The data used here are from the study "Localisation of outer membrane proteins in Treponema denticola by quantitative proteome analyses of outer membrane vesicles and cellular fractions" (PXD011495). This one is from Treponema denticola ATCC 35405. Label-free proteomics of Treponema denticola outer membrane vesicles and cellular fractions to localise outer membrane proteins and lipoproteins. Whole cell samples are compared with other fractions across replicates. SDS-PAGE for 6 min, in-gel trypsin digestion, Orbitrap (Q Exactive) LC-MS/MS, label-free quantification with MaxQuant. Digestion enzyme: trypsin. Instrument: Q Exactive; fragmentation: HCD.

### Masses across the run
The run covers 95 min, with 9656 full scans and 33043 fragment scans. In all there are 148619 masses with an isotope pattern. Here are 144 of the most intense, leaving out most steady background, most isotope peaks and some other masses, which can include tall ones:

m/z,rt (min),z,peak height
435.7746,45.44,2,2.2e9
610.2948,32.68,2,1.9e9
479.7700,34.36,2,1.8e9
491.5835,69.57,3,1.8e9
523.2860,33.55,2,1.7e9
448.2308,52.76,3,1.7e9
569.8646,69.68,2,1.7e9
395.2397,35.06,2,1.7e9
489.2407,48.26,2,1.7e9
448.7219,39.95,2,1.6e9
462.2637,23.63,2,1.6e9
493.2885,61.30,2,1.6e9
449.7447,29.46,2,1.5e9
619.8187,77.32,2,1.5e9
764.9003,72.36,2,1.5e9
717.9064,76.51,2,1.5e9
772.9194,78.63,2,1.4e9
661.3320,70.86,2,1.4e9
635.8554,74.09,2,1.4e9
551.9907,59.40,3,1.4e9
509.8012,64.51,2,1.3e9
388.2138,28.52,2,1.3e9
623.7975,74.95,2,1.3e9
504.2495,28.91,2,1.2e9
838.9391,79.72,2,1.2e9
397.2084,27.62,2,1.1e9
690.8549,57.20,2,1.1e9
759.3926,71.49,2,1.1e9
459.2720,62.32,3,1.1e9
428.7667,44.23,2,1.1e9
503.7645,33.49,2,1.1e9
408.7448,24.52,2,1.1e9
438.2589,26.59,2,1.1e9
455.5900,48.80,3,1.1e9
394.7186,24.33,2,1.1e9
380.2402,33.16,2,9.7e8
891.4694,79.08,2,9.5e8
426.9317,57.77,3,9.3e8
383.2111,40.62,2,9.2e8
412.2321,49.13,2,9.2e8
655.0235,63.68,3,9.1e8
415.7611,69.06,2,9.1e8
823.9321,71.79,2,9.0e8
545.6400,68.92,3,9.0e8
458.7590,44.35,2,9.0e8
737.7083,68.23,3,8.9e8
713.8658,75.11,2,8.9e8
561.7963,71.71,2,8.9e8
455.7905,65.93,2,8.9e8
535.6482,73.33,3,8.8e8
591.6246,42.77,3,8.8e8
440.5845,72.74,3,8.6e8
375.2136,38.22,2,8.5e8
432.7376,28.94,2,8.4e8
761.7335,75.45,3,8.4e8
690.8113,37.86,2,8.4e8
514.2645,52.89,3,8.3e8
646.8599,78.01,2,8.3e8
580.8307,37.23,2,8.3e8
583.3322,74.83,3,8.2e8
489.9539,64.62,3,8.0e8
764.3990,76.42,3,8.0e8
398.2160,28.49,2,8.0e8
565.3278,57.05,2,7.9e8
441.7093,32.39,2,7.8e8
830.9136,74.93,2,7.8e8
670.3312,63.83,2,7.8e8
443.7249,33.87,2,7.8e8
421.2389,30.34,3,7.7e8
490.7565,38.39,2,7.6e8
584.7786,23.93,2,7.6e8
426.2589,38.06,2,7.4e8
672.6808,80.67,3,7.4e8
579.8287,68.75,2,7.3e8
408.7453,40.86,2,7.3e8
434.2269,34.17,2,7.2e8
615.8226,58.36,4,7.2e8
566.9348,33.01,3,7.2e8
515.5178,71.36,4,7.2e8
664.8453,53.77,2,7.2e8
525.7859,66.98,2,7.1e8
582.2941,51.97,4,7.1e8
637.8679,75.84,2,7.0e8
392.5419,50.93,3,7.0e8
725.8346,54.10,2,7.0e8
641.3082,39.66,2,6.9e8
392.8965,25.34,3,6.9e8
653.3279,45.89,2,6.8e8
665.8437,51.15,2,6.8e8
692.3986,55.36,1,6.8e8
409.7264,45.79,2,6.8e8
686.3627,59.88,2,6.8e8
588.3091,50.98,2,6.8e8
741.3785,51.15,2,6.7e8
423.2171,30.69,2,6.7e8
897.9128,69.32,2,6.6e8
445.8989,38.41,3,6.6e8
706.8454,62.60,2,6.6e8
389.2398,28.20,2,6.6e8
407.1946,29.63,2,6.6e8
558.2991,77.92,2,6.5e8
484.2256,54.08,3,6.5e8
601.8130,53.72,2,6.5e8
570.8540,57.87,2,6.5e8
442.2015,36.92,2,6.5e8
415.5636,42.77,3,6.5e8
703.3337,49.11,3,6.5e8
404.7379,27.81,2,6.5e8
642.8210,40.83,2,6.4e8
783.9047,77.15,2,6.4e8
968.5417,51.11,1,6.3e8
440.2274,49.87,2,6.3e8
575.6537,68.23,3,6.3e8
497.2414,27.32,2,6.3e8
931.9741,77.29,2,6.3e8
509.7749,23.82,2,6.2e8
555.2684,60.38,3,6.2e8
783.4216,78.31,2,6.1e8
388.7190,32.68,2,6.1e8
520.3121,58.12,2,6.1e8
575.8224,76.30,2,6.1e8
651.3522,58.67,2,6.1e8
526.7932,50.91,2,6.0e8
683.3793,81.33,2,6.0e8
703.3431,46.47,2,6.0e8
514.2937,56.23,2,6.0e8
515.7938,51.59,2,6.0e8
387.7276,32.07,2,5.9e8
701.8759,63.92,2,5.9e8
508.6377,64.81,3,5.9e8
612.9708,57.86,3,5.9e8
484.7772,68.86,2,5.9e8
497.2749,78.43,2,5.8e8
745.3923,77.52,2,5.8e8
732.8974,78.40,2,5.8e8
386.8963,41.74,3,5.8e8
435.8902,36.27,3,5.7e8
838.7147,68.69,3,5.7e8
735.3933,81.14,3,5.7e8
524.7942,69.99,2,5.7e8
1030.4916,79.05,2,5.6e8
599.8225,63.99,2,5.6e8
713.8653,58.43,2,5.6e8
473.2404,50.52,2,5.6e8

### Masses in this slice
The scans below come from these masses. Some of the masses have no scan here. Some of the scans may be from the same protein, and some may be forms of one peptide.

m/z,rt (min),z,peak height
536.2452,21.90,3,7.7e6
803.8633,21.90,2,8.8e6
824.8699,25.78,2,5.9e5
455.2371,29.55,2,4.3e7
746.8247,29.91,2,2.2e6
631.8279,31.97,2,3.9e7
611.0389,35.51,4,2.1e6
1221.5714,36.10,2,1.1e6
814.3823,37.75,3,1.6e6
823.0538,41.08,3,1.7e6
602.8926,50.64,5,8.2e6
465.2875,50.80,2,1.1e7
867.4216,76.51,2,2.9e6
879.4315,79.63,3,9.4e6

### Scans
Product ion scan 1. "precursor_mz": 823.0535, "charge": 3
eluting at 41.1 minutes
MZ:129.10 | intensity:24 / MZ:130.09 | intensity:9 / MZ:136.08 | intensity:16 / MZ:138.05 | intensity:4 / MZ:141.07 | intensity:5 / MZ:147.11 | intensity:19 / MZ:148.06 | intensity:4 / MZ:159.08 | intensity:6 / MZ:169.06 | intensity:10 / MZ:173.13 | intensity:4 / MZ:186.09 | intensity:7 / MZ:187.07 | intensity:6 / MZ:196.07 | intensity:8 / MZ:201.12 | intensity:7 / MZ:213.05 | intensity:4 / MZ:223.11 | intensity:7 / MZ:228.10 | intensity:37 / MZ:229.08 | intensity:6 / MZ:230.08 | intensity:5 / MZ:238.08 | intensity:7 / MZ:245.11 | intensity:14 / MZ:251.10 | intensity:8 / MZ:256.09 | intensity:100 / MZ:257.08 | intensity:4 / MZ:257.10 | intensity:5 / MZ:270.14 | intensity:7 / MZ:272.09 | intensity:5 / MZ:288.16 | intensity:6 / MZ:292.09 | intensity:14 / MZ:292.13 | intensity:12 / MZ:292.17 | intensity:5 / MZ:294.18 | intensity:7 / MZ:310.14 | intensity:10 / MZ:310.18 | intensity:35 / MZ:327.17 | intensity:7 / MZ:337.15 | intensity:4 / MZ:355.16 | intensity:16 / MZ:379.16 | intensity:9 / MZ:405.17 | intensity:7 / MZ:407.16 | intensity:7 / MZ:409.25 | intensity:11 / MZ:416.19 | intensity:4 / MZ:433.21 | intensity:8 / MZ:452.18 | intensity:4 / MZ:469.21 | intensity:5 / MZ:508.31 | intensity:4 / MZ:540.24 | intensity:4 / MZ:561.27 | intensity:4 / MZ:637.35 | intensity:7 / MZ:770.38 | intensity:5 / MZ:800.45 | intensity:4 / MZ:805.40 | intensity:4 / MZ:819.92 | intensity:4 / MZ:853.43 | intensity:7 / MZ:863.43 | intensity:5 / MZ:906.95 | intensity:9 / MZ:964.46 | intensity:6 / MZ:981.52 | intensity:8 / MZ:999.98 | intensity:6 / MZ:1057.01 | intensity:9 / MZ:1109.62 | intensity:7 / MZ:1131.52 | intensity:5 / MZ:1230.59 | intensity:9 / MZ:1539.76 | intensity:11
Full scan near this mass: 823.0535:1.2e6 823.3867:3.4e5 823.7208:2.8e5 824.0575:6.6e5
Peptide: [+26.0157]-DNVNADSSVGEEDKKTDEVVYK (confidence 85%)
Peak annotations:
| m/z | ion |
|---|---|
| 129.10 | y1-H2O |
| 130.09 | y1-NH3 |
| 136.08 | Imm-Y |
| 147.11 | y1 |
| 159.08 | AD-CO internal |
| 186.09 | NA internal |
| 187.07 | AD internal |
| 228.10 | a2 |
| 238.08 | b2-H2O |
| 256.09 | b2 |
| 292.17 | y2-H2O |
| 310.18 | y2 |
| 327.17 | a3 |
| 337.15 | b3-H2O |
| 355.16 | b3 |
| 409.25 | y3 |
| 452.18 | b4-NH3 |
| 469.21 | b4 |
| 508.31 | y4 |
| 540.24 | b5 |
| 637.35 | y5 |
| 770.38 | y13^2 |
| 819.92 | y14^2 |
| 853.43 | y7 |
| 863.43 | y15^2 |
| 906.95 | y16^2 |
| 964.46 | y17^2 |
| 981.52 | y8 |
| 999.98 | y18^2 |
| 1057.01 | y19^2 |
| 1109.62 | y9 |
| 1539.76 | y13 |

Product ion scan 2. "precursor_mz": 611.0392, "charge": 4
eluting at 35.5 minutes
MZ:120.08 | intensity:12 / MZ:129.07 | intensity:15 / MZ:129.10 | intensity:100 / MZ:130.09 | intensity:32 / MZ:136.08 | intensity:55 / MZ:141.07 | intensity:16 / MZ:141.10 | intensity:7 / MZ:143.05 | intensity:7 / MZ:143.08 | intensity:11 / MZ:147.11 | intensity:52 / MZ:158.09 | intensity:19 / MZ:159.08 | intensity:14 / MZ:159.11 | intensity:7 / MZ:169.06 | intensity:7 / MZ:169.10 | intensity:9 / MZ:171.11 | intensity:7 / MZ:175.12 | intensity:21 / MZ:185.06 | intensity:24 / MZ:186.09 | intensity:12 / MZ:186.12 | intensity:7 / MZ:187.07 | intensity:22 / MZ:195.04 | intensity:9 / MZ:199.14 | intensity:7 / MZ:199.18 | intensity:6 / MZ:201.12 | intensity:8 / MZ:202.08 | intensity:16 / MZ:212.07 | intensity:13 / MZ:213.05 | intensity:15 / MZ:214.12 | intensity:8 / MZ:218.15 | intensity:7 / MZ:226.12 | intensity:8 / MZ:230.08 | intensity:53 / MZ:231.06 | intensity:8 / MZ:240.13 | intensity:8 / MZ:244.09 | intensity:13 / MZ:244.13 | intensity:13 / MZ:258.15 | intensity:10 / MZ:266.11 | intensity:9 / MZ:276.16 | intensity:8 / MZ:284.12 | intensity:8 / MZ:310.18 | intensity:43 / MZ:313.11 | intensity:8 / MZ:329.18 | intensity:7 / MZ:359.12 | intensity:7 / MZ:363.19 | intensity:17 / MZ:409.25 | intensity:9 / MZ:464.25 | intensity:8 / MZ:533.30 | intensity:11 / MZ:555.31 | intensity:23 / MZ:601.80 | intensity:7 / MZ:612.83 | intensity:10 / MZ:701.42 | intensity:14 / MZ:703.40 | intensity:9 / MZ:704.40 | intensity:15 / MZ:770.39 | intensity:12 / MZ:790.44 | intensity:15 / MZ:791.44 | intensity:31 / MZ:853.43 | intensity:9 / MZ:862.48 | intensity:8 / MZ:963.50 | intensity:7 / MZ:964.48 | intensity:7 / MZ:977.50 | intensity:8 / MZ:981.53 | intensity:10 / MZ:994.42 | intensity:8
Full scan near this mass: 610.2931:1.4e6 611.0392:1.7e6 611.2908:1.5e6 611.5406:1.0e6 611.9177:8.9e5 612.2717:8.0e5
Relative to scan 1, this peptide measures about 26.01 Da lighter. Shared peaks include scan 1's y1, y2, y3, y7, y8 and y13^2. Moved by the same mass: that scan's b2 to 230.08.
Peptide: DNVNADSSVGEEDKKTDEVVYK (confidence 90%)
Peak annotations:
| m/z | ion |
|---|---|
| 129.10 | y1-H2O |
| 130.09 | y1-NH3 |
| 136.08 | Imm-Y |
| 147.11 | y1 |
| 202.08 | a2 |
| 212.07 | b2-H2O |
| 213.05 | b2-NH3 |
| 226.12 | SVG-H2O internal |
| 230.08 | b2 |
| 244.13 | SVG internal |
| 310.18 | y2 |
| 409.25 | y3 |
| 555.31 | y9^2 |
| 612.83 | y10^2 |
| 770.39 | y13^2 |
| 853.43 | y7 |
| 981.53 | y8 |

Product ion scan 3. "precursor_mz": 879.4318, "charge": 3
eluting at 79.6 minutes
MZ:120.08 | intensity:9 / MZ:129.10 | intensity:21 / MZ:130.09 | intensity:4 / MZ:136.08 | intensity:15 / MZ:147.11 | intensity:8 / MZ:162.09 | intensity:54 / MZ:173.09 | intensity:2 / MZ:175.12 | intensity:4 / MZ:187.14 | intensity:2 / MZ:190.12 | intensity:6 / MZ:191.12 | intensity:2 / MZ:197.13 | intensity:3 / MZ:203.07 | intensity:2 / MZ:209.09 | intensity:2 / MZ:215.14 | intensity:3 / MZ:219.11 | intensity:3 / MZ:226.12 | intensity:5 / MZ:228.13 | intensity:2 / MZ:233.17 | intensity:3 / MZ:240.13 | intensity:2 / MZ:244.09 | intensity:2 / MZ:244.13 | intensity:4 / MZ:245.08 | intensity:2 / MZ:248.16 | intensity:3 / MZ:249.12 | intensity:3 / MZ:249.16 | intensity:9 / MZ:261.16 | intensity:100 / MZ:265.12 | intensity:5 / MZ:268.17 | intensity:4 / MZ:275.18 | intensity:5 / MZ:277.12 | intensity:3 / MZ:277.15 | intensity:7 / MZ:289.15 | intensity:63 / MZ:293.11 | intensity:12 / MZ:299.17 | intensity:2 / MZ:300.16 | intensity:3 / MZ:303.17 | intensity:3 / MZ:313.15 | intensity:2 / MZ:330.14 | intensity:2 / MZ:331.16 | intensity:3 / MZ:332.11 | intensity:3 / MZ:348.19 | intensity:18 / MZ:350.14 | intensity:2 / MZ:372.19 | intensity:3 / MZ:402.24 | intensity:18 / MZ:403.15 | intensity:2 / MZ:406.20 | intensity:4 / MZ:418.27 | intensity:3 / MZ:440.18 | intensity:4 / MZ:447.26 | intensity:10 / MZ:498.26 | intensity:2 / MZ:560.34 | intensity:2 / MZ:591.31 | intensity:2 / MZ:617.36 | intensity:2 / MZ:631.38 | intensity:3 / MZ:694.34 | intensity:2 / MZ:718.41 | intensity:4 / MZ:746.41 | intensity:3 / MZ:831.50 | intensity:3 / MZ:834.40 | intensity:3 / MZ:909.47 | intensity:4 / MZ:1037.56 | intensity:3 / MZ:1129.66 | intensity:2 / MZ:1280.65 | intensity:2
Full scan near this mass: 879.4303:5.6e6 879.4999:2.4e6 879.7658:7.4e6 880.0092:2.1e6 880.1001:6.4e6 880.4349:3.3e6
Peptide: [+26.0157]-VYLYEFASDELNEKYDAIVSNK (confidence 85%)
Peak annotations:
| m/z | ion |
|---|---|
| 120.08 | Imm-F |
| 129.10 | y1-H2O |
| 130.09 | y1-NH3 |
| 136.08 | Imm-Y |
| 147.11 | y1 |
| 191.12 | FA-CO internal |
| 203.07 | SD internal |
| 219.11 | FA internal |
| 228.13 | LN internal |
| 244.09 | NE internal |
| 244.13 | y2-NH3 |
| 245.08 | DE internal |
| 249.12 | EF-CO internal |
| 249.16 | YL-CO internal |
| 261.16 | y2 |
| 265.12 | YE-CO internal |
| 277.12 | EF internal |
| 277.15 | YL internal |
| 289.15 | b2 |
| 293.11 | YE internal |
| 300.16 | DAI internal |
| 331.16 | y3-NH3 |
| 332.11 | SDE internal |
| 348.19 | y3 |
| 350.14 | YDA internal |
| 372.19 | NEK internal |
| 402.24 | b3 |
| 403.15 | ASDE internal |
| 406.20 | LYE internal |
| 440.18 | YEF internal |
| 447.26 | y4 |
| 560.34 | y5 |
| 631.38 | y6 |
| 694.34 | b5 |
| 746.41 | y7 |
| 909.47 | y8 |
| 1037.56 | y9 |
| 1280.65 | y11 |

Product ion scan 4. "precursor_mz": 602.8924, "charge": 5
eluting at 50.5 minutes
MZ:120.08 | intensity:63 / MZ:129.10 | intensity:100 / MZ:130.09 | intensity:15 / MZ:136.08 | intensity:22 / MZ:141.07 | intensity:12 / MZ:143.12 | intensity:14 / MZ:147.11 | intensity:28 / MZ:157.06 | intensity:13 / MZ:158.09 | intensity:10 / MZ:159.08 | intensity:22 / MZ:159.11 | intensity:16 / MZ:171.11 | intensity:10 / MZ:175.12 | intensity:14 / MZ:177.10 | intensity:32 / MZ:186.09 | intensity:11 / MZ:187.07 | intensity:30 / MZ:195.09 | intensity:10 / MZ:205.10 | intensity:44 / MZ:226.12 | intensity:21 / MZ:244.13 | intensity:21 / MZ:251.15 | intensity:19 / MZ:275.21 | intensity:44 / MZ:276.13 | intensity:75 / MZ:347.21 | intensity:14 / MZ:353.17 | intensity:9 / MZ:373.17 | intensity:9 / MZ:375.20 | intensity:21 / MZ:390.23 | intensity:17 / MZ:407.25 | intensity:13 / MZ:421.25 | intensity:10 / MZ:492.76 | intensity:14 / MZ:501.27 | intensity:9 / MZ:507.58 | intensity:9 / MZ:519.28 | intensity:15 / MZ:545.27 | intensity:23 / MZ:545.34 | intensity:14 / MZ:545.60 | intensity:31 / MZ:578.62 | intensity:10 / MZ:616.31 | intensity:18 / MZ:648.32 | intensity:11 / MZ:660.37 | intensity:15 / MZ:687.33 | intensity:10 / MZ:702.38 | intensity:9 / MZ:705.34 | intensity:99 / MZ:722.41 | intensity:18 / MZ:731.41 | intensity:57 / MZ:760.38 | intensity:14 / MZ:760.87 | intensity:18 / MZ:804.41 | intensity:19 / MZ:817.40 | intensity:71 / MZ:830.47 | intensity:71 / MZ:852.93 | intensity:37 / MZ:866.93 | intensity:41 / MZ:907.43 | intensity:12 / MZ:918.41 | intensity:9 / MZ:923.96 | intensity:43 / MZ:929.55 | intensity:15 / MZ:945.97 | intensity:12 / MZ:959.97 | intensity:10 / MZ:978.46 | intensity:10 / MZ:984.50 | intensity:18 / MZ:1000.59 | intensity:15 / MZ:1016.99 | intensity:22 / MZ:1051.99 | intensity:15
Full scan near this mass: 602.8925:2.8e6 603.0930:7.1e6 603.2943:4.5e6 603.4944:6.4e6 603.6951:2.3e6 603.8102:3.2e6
Peptide: LHRPAFFDTYRDNVNADSSVGEEDKK (confidence 99%)
Peak annotations:
| m/z | ion |
|---|---|
| 120.08 | Imm-F |
| 129.10 | y1-H2O |
| 130.09 | y1-NH3 |
| 136.08 | Imm-Y |
| 147.11 | y1 |
| 158.09 | NA-CO internal |
| 159.08 | AD-CO internal |
| 186.09 | NA internal |
| 187.07 | AD internal |
| 244.13 | DK internal |
| 251.15 | b2 |
| 275.21 | y2 |
| 353.17 | y6^2 |
| 373.17 | EDK internal |
| 390.23 | y3 |
| 407.25 | b3 |
| 492.76 | b8^2 |
| 501.27 | y4-H2O |
| 519.28 | y4 |
| 545.27 | b13^3 |
| 545.60 | b13^3 isotope |
| 616.31 | b15^3 |
| 648.32 | y5 |
| 687.33 | y6-H2O |
| 705.34 | y6 |
| 722.41 | b6 |
| 760.38 | b12^2 |
| 804.41 | y7 |
| 817.40 | b13^2 |
| 866.93 | b14^2 |
| 923.96 | b15^2 |
| 984.50 | b8 |
| 1016.99 | b17^2 |
| 1051.99 | b18-NH3^2 |

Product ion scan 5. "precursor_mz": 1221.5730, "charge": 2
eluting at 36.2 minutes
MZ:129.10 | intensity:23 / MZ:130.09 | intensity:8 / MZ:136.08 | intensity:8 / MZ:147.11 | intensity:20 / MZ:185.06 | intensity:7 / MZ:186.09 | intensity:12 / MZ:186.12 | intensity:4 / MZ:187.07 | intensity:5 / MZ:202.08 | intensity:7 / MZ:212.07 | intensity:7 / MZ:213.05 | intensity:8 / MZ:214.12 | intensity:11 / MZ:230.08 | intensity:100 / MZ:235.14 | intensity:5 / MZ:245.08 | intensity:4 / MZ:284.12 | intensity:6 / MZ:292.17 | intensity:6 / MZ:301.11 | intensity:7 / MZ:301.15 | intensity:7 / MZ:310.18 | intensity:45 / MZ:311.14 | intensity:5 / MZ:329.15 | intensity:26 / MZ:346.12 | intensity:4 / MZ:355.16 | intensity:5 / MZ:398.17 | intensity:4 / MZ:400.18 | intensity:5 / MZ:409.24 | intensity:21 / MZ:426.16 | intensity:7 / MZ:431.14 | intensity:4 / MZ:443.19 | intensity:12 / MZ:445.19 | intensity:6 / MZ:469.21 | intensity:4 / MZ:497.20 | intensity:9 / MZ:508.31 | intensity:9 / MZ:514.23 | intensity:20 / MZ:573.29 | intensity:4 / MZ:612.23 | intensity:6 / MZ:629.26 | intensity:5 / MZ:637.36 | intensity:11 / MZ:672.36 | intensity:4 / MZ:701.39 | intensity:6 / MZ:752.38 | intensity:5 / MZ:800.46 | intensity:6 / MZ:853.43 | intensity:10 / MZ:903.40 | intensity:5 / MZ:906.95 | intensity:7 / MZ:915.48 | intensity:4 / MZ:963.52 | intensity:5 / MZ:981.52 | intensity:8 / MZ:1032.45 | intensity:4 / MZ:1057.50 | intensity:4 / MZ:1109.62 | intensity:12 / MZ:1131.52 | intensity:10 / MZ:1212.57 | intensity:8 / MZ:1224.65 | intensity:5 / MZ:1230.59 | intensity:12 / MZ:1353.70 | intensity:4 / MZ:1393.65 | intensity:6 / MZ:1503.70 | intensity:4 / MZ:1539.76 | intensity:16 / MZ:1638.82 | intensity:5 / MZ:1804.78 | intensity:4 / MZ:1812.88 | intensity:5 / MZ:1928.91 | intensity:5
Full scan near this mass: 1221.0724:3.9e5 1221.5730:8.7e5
Peptide: DNVNADSSVGEEDKKTDEVVYK isolated at M+1 (confidence 99%)
Peak annotations:
| m/z | ion |
|---|---|
| 129.10 | y1-H2O |
| 130.09 | y1-NH3 |
| 136.08 | Imm-Y |
| 147.11 | y1 |
| 186.09 | NA internal |
| 186.12 | NV-CO internal |
| 187.07 | AD internal |
| 202.08 | a2 |
| 212.07 | b2-H2O |
| 213.05 | b2-NH3 |
| 214.12 | NV internal |
| 230.08 | b2 |
| 245.08 | ED internal |
| 292.17 | y2-H2O |
| 301.11 | NAD internal |
| 301.15 | a3 |
| 310.18 | y2 |
| 311.14 | b3-H2O |
| 329.15 | b3 |
| 346.12 | TDE internal |
| 400.18 | VNAD internal |
| 409.24 | y3 |
| 426.16 | b4-NH3 |
| 431.14 | GEED internal |
| 443.19 | b4 |
| 445.19 | TDEV internal |
| 497.20 | b5-NH3 |
| 508.31 | y4 |
| 514.23 | b5 |
| 612.23 | b6-NH3 |
| 629.26 | b6 |
| 637.36 | y5 |
| 752.38 | y6 |
| 853.43 | y7 |
| 906.95 | y16^2 |
| 963.52 | y8-H2O |
| 981.52 | y8 |
| 1109.62 | y9 |
| 1224.65 | y10 |
| 1353.70 | y11 |
| 1539.76 | y13 |
| 1638.82 | y14 |
| 1804.78 | b17 |
| 1812.88 | y16 |

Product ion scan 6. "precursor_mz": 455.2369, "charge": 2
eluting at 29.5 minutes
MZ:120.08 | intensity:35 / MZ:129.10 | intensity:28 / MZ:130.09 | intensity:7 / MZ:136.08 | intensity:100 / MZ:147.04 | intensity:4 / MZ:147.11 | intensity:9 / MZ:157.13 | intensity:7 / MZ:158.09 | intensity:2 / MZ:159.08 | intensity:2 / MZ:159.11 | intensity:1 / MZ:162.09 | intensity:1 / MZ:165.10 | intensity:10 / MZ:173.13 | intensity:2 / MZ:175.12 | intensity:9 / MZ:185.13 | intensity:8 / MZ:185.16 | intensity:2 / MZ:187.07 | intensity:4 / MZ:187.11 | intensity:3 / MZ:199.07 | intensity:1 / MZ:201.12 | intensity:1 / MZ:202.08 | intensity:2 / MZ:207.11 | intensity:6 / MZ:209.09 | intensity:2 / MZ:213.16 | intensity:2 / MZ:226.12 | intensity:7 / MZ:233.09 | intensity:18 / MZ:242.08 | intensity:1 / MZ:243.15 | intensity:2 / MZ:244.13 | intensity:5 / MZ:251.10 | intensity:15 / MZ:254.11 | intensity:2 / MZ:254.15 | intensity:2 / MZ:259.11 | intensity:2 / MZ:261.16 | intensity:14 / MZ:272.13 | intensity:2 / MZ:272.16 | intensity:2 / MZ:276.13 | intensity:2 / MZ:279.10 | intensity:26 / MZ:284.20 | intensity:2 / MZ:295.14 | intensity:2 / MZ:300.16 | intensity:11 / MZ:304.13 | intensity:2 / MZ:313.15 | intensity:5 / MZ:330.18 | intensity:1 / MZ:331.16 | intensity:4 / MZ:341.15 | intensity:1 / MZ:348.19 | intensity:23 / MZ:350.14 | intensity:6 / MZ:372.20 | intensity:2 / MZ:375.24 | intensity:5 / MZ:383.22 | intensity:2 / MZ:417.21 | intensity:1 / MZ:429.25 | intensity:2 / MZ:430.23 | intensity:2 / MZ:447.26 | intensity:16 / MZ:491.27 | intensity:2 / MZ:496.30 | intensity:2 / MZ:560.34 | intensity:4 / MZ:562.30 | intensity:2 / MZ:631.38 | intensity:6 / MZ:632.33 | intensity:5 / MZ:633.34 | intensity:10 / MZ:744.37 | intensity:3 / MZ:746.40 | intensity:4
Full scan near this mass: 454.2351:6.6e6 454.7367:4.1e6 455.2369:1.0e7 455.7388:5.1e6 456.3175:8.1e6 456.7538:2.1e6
Compared with scan 3, this peptide measures about 1726.81 Da lighter. Shared peaks include that scan's y1, y2, y3, y4, y5, y6 and y7.
Peptide: YDAIVSNK (confidence 99%)
Peak annotations:
| m/z | ion |
|---|---|
| 129.10 | y1-H2O |
| 130.09 | y1-NH3 |
| 136.08 | Imm-Y |
| 147.11 | y1 |
| 157.13 | AI-CO internal |
| 159.08 | DA-CO internal |
| 159.11 | VS-CO internal |
| 185.13 | AI internal |
| 185.16 | IV-CO internal |
| 187.07 | DA internal |
| 187.11 | VS internal |
| 202.08 | SN internal |
| 213.16 | IV internal |
| 243.15 | y2-H2O |
| 244.13 | y2-NH3 |
| 251.10 | a2 |
| 261.16 | y2 |
| 272.16 | y5-NH3^2 |
| 279.10 | b2 |
| 284.20 | AIV internal |
| 300.16 | DAI internal |
| 330.18 | y3-H2O |
| 331.16 | y3-NH3 |
| 348.19 | y3 |
| 350.14 | b3 |
| 429.25 | y4-H2O |
| 430.23 | y4-NH3 |
| 447.26 | y4 |
| 560.34 | y5 |
| 631.38 | y6 |
| 746.40 | y7 |

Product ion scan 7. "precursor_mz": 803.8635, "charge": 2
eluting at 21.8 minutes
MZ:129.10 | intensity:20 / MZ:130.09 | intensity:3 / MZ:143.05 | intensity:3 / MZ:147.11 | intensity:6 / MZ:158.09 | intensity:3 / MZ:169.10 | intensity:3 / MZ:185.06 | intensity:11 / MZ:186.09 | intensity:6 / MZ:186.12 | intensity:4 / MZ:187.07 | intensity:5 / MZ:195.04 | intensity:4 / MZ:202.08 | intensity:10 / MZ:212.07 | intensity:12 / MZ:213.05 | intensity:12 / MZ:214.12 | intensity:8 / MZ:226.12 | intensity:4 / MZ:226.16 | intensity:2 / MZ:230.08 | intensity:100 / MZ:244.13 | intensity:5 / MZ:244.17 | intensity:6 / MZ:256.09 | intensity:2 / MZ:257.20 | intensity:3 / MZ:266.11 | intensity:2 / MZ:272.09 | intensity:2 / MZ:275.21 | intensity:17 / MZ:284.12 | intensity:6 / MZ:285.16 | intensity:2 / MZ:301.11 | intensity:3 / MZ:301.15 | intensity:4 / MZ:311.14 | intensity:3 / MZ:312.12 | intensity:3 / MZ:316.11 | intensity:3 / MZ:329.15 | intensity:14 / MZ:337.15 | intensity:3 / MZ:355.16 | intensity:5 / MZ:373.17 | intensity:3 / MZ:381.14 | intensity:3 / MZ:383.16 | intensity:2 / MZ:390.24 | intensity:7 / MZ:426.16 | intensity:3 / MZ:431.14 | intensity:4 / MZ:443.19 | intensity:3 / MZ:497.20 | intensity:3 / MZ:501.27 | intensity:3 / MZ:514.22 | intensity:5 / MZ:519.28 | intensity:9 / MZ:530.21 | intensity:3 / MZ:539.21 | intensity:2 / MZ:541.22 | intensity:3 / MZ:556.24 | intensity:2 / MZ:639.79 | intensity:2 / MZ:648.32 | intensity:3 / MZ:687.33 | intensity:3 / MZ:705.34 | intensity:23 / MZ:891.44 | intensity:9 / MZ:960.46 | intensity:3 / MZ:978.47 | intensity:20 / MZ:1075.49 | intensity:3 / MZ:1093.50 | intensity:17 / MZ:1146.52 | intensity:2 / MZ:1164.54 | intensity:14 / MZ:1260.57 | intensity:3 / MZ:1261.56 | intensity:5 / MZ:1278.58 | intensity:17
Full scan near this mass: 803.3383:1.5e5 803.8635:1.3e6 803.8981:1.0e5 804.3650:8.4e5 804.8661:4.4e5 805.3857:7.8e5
Against scan 4, this peptide measures about 1403.71 Da lighter. Shared peaks include scan 4's y1, y2, y3, y4, y5 and y6.
Peptide: DNVNADSSVGEEDKK (confidence 99%)
Peak annotations:
| m/z | ion |
|---|---|
| 129.10 | y1-H2O |
| 130.09 | y1-NH3 |
| 147.11 | y1 |
| 158.09 | NA-CO internal |
| 186.09 | NA internal |
| 186.12 | NV-CO internal |
| 187.07 | AD internal |
| 202.08 | a2 |
| 212.07 | b2-H2O |
| 213.05 | b2-NH3 |
| 214.12 | NV internal |
| 230.08 | b2 |
| 244.13 | DK internal |
| 257.20 | y2-H2O |
| 275.21 | y2 |
| 285.16 | VNA internal |
| 301.11 | NAD internal |
| 301.15 | a3 |
| 311.14 | b3-H2O |
| 312.12 | b3-NH3 |
| 316.11 | GEE internal |
| 329.15 | b3 |
| 355.16 | EDK-H2O internal |
| 373.17 | EDK internal |
| 390.24 | y3 |
| 426.16 | b4-NH3 |
| 431.14 | GEED internal |
| 443.19 | b4 |
| 497.20 | b5-NH3 |
| 501.27 | y4-H2O |
| 514.22 | b5 |
| 519.28 | y4 |
| 639.79 | y12^2 |
| 648.32 | y5 |
| 687.33 | y6-H2O |
| 705.34 | y6 |
| 891.44 | y8 |
| 960.46 | y9-H2O |
| 978.47 | y9 |
| 1075.49 | y10-H2O |
| 1093.50 | y10 |
| 1146.52 | y11-H2O |
| 1164.54 | y11 |
| 1260.57 | y12-H2O |
| 1261.56 | y12-NH3 |
| 1278.58 | y12 |

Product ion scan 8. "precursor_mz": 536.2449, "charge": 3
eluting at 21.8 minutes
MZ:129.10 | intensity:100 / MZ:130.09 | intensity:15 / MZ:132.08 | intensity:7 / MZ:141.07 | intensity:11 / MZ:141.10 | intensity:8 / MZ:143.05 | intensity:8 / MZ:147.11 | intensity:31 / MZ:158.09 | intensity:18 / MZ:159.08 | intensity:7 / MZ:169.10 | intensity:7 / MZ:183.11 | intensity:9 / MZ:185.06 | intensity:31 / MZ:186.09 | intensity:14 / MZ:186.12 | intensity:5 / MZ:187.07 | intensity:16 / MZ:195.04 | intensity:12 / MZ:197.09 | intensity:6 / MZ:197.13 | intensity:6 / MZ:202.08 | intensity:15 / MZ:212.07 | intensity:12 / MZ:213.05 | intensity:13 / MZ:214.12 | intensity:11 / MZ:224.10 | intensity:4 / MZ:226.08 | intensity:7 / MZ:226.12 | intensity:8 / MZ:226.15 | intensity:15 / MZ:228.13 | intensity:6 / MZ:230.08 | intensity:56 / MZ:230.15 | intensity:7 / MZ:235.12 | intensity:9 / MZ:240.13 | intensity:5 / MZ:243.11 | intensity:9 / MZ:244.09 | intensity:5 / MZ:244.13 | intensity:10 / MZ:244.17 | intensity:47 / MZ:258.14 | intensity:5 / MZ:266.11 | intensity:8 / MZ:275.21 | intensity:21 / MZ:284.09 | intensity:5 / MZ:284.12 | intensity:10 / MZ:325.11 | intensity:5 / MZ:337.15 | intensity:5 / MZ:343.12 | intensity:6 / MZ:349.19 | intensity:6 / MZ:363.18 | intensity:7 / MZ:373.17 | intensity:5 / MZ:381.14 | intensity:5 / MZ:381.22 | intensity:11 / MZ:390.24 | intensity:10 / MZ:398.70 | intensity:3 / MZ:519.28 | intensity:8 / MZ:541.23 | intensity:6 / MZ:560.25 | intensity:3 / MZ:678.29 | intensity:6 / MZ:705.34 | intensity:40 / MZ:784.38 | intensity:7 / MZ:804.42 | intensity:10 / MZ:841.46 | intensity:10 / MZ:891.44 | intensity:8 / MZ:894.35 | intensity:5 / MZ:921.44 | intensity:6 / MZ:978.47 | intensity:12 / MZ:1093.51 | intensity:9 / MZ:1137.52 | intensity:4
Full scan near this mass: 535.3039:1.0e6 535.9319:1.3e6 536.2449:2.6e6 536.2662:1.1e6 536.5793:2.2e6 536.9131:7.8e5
The same neutral mass as scan 7, in a different charge state and at about the same time. Shared peaks include scan 7's y1, y2, y3, y4, y6, y8, y9 and y10.
Peptide: DNVNADSSVGEEDKK (confidence 99%)
Peak annotations:
| m/z | ion |
|---|---|
| 129.10 | y1-H2O |
| 130.09 | y1-NH3 |
| 147.11 | y1 |
| 202.08 | a2 |
| 212.07 | b2-H2O |
| 213.05 | b2-NH3 |
| 226.12 | SVG-H2O internal |
| 230.08 | b2 |
| 244.13 | SVG internal |
| 275.21 | y2 |
| 373.17 | EDK internal |
| 390.24 | y3 |
| 519.28 | y4 |
| 705.34 | y6 |
| 804.42 | y7 |
| 891.44 | y8 |
| 978.47 | y9 |
| 1093.51 | y10 |

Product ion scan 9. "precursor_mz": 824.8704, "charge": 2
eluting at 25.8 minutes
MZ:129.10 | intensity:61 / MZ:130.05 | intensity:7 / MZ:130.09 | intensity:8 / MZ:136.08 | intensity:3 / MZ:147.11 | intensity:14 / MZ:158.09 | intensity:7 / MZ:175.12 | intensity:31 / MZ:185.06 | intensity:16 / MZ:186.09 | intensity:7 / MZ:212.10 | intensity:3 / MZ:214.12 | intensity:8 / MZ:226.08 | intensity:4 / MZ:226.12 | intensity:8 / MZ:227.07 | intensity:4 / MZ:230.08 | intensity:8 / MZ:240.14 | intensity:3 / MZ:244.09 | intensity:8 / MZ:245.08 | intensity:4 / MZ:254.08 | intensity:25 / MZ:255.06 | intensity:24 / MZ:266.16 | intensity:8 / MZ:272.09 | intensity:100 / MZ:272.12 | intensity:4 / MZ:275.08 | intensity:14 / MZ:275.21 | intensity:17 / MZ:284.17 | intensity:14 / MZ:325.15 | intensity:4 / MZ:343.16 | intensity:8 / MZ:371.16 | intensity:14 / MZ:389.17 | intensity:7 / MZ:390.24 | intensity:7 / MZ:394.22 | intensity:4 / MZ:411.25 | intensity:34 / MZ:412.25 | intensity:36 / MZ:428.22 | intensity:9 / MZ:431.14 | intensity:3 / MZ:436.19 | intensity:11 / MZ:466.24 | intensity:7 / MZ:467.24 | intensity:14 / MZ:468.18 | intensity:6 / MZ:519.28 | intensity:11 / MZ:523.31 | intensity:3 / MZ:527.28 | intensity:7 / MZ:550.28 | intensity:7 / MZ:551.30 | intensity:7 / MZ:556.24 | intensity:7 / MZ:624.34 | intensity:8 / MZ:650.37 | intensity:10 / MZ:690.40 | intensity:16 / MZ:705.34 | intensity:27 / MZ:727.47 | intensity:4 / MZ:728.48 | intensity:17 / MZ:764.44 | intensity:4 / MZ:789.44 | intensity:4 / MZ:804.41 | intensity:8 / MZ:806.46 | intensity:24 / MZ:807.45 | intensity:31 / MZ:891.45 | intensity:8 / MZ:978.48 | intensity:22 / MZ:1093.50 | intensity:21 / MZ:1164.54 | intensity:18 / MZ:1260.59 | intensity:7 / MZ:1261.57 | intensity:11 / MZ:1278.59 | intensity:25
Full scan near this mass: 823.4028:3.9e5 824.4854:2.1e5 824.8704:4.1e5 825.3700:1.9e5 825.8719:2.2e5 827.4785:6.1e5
Compared with scan 8, the neutral mass is about 42.01 Da heavier. The peaks in common include that scan's y2, y3, y4, y6, y7, y8, y9 and y10. Shifted by that mass: that scan's b2 to 272.09.
Peptide: [+42.0106]-DNVNADSSVGEEDKK (confidence 75%)
Peak annotations:
| m/z | ion |
|---|---|
| 129.10 | y1-H2O |
| 130.05 | a1 |
| 130.09 | y1-NH3 |
| 147.11 | y1 |
| 158.09 | NA-CO internal |
| 186.09 | NA internal |
| 214.12 | NV internal |
| 227.07 | ED-H2O internal |
| 244.09 | a2 |
| 245.08 | ED internal |
| 254.08 | b2-H2O |
| 255.06 | b2-NH3 |
| 272.09 | b2 |
| 275.21 | y2 |
| 343.16 | a3 |
| 371.16 | b3 |
| 389.17 | DSSV internal |
| 390.24 | y3 |
| 431.14 | GEED internal |
| 468.18 | b4-NH3 |
| 519.28 | y4 |
| 556.24 | b5 |
| 705.34 | y6 |
| 804.41 | y7 |
| 891.45 | y8 |
| 978.48 | y9 |
| 1093.50 | y10 |
| 1164.54 | y11 |
| 1260.59 | y12-H2O |
| 1261.57 | y12-NH3 |
| 1278.59 | y12 |

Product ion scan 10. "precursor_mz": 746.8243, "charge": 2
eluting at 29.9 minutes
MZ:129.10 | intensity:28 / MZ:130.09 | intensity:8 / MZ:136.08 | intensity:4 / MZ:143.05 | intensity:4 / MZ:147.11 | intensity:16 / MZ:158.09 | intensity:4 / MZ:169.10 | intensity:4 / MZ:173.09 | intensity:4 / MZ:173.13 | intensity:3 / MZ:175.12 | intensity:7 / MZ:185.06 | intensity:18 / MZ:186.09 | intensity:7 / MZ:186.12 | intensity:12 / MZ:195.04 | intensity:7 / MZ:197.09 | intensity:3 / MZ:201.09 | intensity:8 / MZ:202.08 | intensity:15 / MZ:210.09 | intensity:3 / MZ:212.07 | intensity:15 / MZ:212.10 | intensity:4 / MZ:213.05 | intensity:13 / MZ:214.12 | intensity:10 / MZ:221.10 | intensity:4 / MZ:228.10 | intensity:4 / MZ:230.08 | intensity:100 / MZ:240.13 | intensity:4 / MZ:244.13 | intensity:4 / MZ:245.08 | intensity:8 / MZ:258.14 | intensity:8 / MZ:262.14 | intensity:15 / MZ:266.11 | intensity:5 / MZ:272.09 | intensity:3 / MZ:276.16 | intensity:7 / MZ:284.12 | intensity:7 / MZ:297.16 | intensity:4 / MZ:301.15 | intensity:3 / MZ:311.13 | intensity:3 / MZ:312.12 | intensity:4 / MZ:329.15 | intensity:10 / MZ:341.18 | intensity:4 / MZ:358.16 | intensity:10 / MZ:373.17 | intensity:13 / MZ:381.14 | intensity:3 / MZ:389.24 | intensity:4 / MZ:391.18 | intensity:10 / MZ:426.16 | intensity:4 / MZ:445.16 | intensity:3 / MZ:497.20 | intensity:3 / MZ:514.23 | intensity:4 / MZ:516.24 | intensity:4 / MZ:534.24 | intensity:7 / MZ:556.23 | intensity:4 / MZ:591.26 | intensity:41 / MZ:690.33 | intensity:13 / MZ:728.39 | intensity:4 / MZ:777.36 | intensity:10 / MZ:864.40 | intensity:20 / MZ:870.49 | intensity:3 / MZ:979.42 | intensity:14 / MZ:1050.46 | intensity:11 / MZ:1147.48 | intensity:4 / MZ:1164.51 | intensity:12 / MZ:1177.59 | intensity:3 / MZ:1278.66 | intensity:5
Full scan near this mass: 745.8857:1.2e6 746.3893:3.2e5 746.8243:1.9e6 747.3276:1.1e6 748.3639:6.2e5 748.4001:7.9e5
Compared with scan 7, the neutral mass is about 114.08 Da lighter. The peaks in common include scan 7's b2, b3, b5 and y1. Shifted by that mass: scan 7's y5 to 534.24 (y4 here), y6 to 591.26 (y5 here), y8 to 777.36 (y7 here), y9 to 864.40 (y8 here), y10 to 979.42 (y9 here).
Peptide: DNVNADSSVGE[+14.0157]EDK (confidence 90%)
Peak annotations:
| m/z | ion |
|---|---|
| 129.10 | y1-H2O |
| 130.09 | y1-NH3 |
| 147.11 | y1 |
| 158.09 | NA-CO internal |
| 173.09 | GE[+14.0157]-CO internal |
| 186.09 | NA internal |
| 186.12 | NV-CO internal |
| 201.09 | GE[+14.0157] internal |
| 202.08 | a2 |
| 212.07 | b2-H2O |
| 213.05 | b2-NH3 |
| 214.12 | NV internal |
| 230.08 | b2 |
| 244.13 | y2-H2O |
| 245.08 | ED internal |
| 262.14 | y2 |
| 301.15 | a3 |
| 311.13 | b3-H2O |
| 312.12 | b3-NH3 |
| 329.15 | b3 |
| 373.17 | y3-H2O |
| 391.18 | y3 |
| 426.16 | b4-NH3 |
| 445.16 | GE[+14.0157]ED internal |
| 497.20 | b5-NH3 |
| 514.23 | b5 |
| 516.24 | y4-H2O |
| 534.24 | y4 |
| 591.26 | y5 |
| 690.33 | y6 |
| 777.36 | y7 |
| 864.40 | y8 |
| 979.42 | y9 |
| 1050.46 | y10 |
| 1147.48 | y11-NH3 |
| 1164.51 | y11 |

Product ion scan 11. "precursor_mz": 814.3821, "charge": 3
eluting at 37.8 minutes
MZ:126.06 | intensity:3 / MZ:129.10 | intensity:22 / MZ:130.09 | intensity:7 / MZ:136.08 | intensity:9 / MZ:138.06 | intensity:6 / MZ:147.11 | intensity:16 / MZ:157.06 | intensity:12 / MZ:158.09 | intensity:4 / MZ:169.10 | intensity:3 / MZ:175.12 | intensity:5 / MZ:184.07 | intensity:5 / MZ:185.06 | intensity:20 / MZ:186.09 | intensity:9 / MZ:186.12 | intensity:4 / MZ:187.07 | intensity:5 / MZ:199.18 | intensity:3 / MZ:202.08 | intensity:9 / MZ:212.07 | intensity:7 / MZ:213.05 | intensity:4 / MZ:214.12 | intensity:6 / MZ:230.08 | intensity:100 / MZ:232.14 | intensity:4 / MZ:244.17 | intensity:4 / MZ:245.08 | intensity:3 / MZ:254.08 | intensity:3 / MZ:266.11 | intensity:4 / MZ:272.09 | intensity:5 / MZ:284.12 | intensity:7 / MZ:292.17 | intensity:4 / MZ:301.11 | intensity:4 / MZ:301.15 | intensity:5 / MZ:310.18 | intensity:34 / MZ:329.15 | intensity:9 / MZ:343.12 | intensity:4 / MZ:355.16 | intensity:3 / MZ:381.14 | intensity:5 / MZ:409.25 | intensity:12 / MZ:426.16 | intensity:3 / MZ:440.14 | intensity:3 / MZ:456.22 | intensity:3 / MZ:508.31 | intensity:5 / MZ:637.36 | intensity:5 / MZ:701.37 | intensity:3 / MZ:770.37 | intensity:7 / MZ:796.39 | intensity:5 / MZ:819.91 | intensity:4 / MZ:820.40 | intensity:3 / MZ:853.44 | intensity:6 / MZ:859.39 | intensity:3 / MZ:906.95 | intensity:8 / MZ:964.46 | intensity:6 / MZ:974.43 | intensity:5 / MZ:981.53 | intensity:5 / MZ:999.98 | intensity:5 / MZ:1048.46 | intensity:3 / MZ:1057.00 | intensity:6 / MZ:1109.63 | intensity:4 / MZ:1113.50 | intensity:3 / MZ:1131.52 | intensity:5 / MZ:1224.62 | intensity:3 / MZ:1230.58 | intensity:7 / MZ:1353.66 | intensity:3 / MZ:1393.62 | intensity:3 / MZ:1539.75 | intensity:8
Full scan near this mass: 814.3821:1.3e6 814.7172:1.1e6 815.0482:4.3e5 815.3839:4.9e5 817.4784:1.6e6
Same neutral mass as scan 2, in a different charge state, but 2 min later. Shared peaks include that scan's b2, y1, y2, y3, y7, y8 and y13^2.
Peptide: DNVNADSSVGEEDKKTDEVVYK (confidence 99%)
Peak annotations:
| m/z | ion |
|---|---|
| 129.10 | y1-H2O |
| 130.09 | y1-NH3 |
| 136.08 | Imm-Y |
| 147.11 | y1 |
| 158.09 | NA-CO internal |
| 186.09 | NA internal |
| 186.12 | NV-CO internal |
| 187.07 | AD internal |
| 202.08 | a2 |
| 212.07 | b2-H2O |
| 213.05 | b2-NH3 |
| 214.12 | NV internal |
| 230.08 | b2 |
| 245.08 | ED internal |
| 292.17 | y2-H2O |
| 301.11 | NAD internal |
| 301.15 | a3 |
| 310.18 | y2 |
| 329.15 | b3 |
| 409.25 | y3 |
| 426.16 | b4-NH3 |
| 508.31 | y4 |
| 637.36 | y5 |
| 770.37 | y13^2 |
| 819.91 | y14^2 |
| 853.44 | y7 |
| 906.95 | y16^2 |
| 964.46 | y17^2 |
| 981.53 | y8 |
| 999.98 | y18^2 |
| 1057.00 | y19^2 |
| 1109.63 | y9 |
| 1539.75 | y13 |

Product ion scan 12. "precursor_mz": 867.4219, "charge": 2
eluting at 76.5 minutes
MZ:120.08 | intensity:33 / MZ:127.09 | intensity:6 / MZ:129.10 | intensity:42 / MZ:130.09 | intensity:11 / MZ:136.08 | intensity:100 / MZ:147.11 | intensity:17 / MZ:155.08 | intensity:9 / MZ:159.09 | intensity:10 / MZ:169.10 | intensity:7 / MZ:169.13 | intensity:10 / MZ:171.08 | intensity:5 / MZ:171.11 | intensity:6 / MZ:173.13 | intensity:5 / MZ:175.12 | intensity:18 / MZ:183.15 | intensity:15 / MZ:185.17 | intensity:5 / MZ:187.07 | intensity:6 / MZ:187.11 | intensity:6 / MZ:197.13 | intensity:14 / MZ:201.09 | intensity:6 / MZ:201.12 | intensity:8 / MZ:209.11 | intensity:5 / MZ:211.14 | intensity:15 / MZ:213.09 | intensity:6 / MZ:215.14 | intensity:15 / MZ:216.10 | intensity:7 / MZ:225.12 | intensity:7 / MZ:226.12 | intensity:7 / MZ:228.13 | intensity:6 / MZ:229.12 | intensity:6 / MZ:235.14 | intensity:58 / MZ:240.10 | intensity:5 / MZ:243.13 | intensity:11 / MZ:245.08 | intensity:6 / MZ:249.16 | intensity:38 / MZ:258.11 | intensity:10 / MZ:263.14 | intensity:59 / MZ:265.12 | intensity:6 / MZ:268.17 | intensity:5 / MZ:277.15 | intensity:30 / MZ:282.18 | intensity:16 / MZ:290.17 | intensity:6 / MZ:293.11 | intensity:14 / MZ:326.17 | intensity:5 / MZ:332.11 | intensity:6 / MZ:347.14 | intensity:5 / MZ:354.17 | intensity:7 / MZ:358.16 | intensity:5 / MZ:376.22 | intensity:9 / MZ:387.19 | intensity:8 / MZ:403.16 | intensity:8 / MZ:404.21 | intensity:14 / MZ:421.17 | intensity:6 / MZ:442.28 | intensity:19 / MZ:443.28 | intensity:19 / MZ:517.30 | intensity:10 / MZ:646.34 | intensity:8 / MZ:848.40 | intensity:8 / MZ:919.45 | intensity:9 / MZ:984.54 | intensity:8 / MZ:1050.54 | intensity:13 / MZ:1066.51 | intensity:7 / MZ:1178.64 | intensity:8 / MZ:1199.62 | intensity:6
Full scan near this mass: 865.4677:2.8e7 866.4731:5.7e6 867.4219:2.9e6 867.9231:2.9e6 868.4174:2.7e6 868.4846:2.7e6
Peptide: VYLYEFASDELNE[+14.0157]K (confidence 90%)
Peak annotations:
| m/z | ion |
|---|---|
| 120.08 | Imm-F |
| 129.10 | y1-H2O |
| 130.09 | y1-NH3 |
| 136.08 | Imm-Y |
| 147.11 | y1 |
| 215.14 | EL-CO internal |
| 225.12 | EL-H2O internal |
| 228.13 | LN internal |
| 235.14 | a2 |
| 240.10 | NE[+14.0157]-H2O internal |
| 243.13 | EL internal |
| 245.08 | DE internal |
| 249.16 | YL-CO internal |
| 258.11 | NE[+14.0157] internal |
| 263.14 | b2 |
| 265.12 | YE-CO internal |
| 277.15 | YL internal |
| 290.17 | y2 |
| 293.11 | YE internal |
| 358.16 | DEL internal |
| 376.22 | b3 |
| 387.19 | y3-NH3 |
| 404.21 | y3 |
| 421.17 | FASD internal |
| 517.30 | y4 |
| 646.34 | y5 |
| 848.40 | y7 |
| 919.45 | y8 |
| 1066.51 | y9 |

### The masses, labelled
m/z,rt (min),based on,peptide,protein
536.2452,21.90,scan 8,DNVNADSSVGEEDKK,Conserved domain protein (Q73K53)
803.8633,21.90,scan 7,DNVNADSSVGEEDKK,Conserved domain protein (Q73K53)
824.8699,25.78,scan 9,[+42.0106]-DNVNADSSVGEEDKK (uncertain),"Conserved domain protein (Q73K53), if the peptide is right"
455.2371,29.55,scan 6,YDAIVSNK,Conserved domain protein (Q73K53)
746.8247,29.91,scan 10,DNVNADSSVGE[+14.0157]EDK,Conserved domain protein (Q73K53)
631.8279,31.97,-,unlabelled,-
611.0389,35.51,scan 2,DNVNADSSVGEEDKKTDEVVYK,Conserved domain protein (Q73K53)
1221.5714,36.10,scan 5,DNVNADSSVGEEDKKTDEVVYK isolated at M+1,Conserved domain protein (Q73K53)
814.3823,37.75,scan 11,DNVNADSSVGEEDKKTDEVVYK,Conserved domain protein (Q73K53)
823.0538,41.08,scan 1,[+26.0157]-DNVNADSSVGEEDKKTDEVVYK,Conserved domain protein (Q73K53)
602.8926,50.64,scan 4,LHRPAFFDTYRDNVNADSSVGEEDKK,Conserved domain protein (Q73K53)
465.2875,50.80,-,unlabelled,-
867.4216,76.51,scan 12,VYLYEFASDELNE[+14.0157]K,Conserved domain protein (Q73K53)
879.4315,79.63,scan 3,[+26.0157]-VYLYEFASDELNEKYDAIVSNK,Conserved domain protein (Q73K53)

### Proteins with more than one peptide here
- Scans 1, 2, 3, 4, 5, 6, 7, 8, 10, 11 and 12: 7 peptides of Conserved domain protein (TDE_2369, Q73K53). These scans cover residues 53-107 of its 365 residues. Scan 9 may belong here too.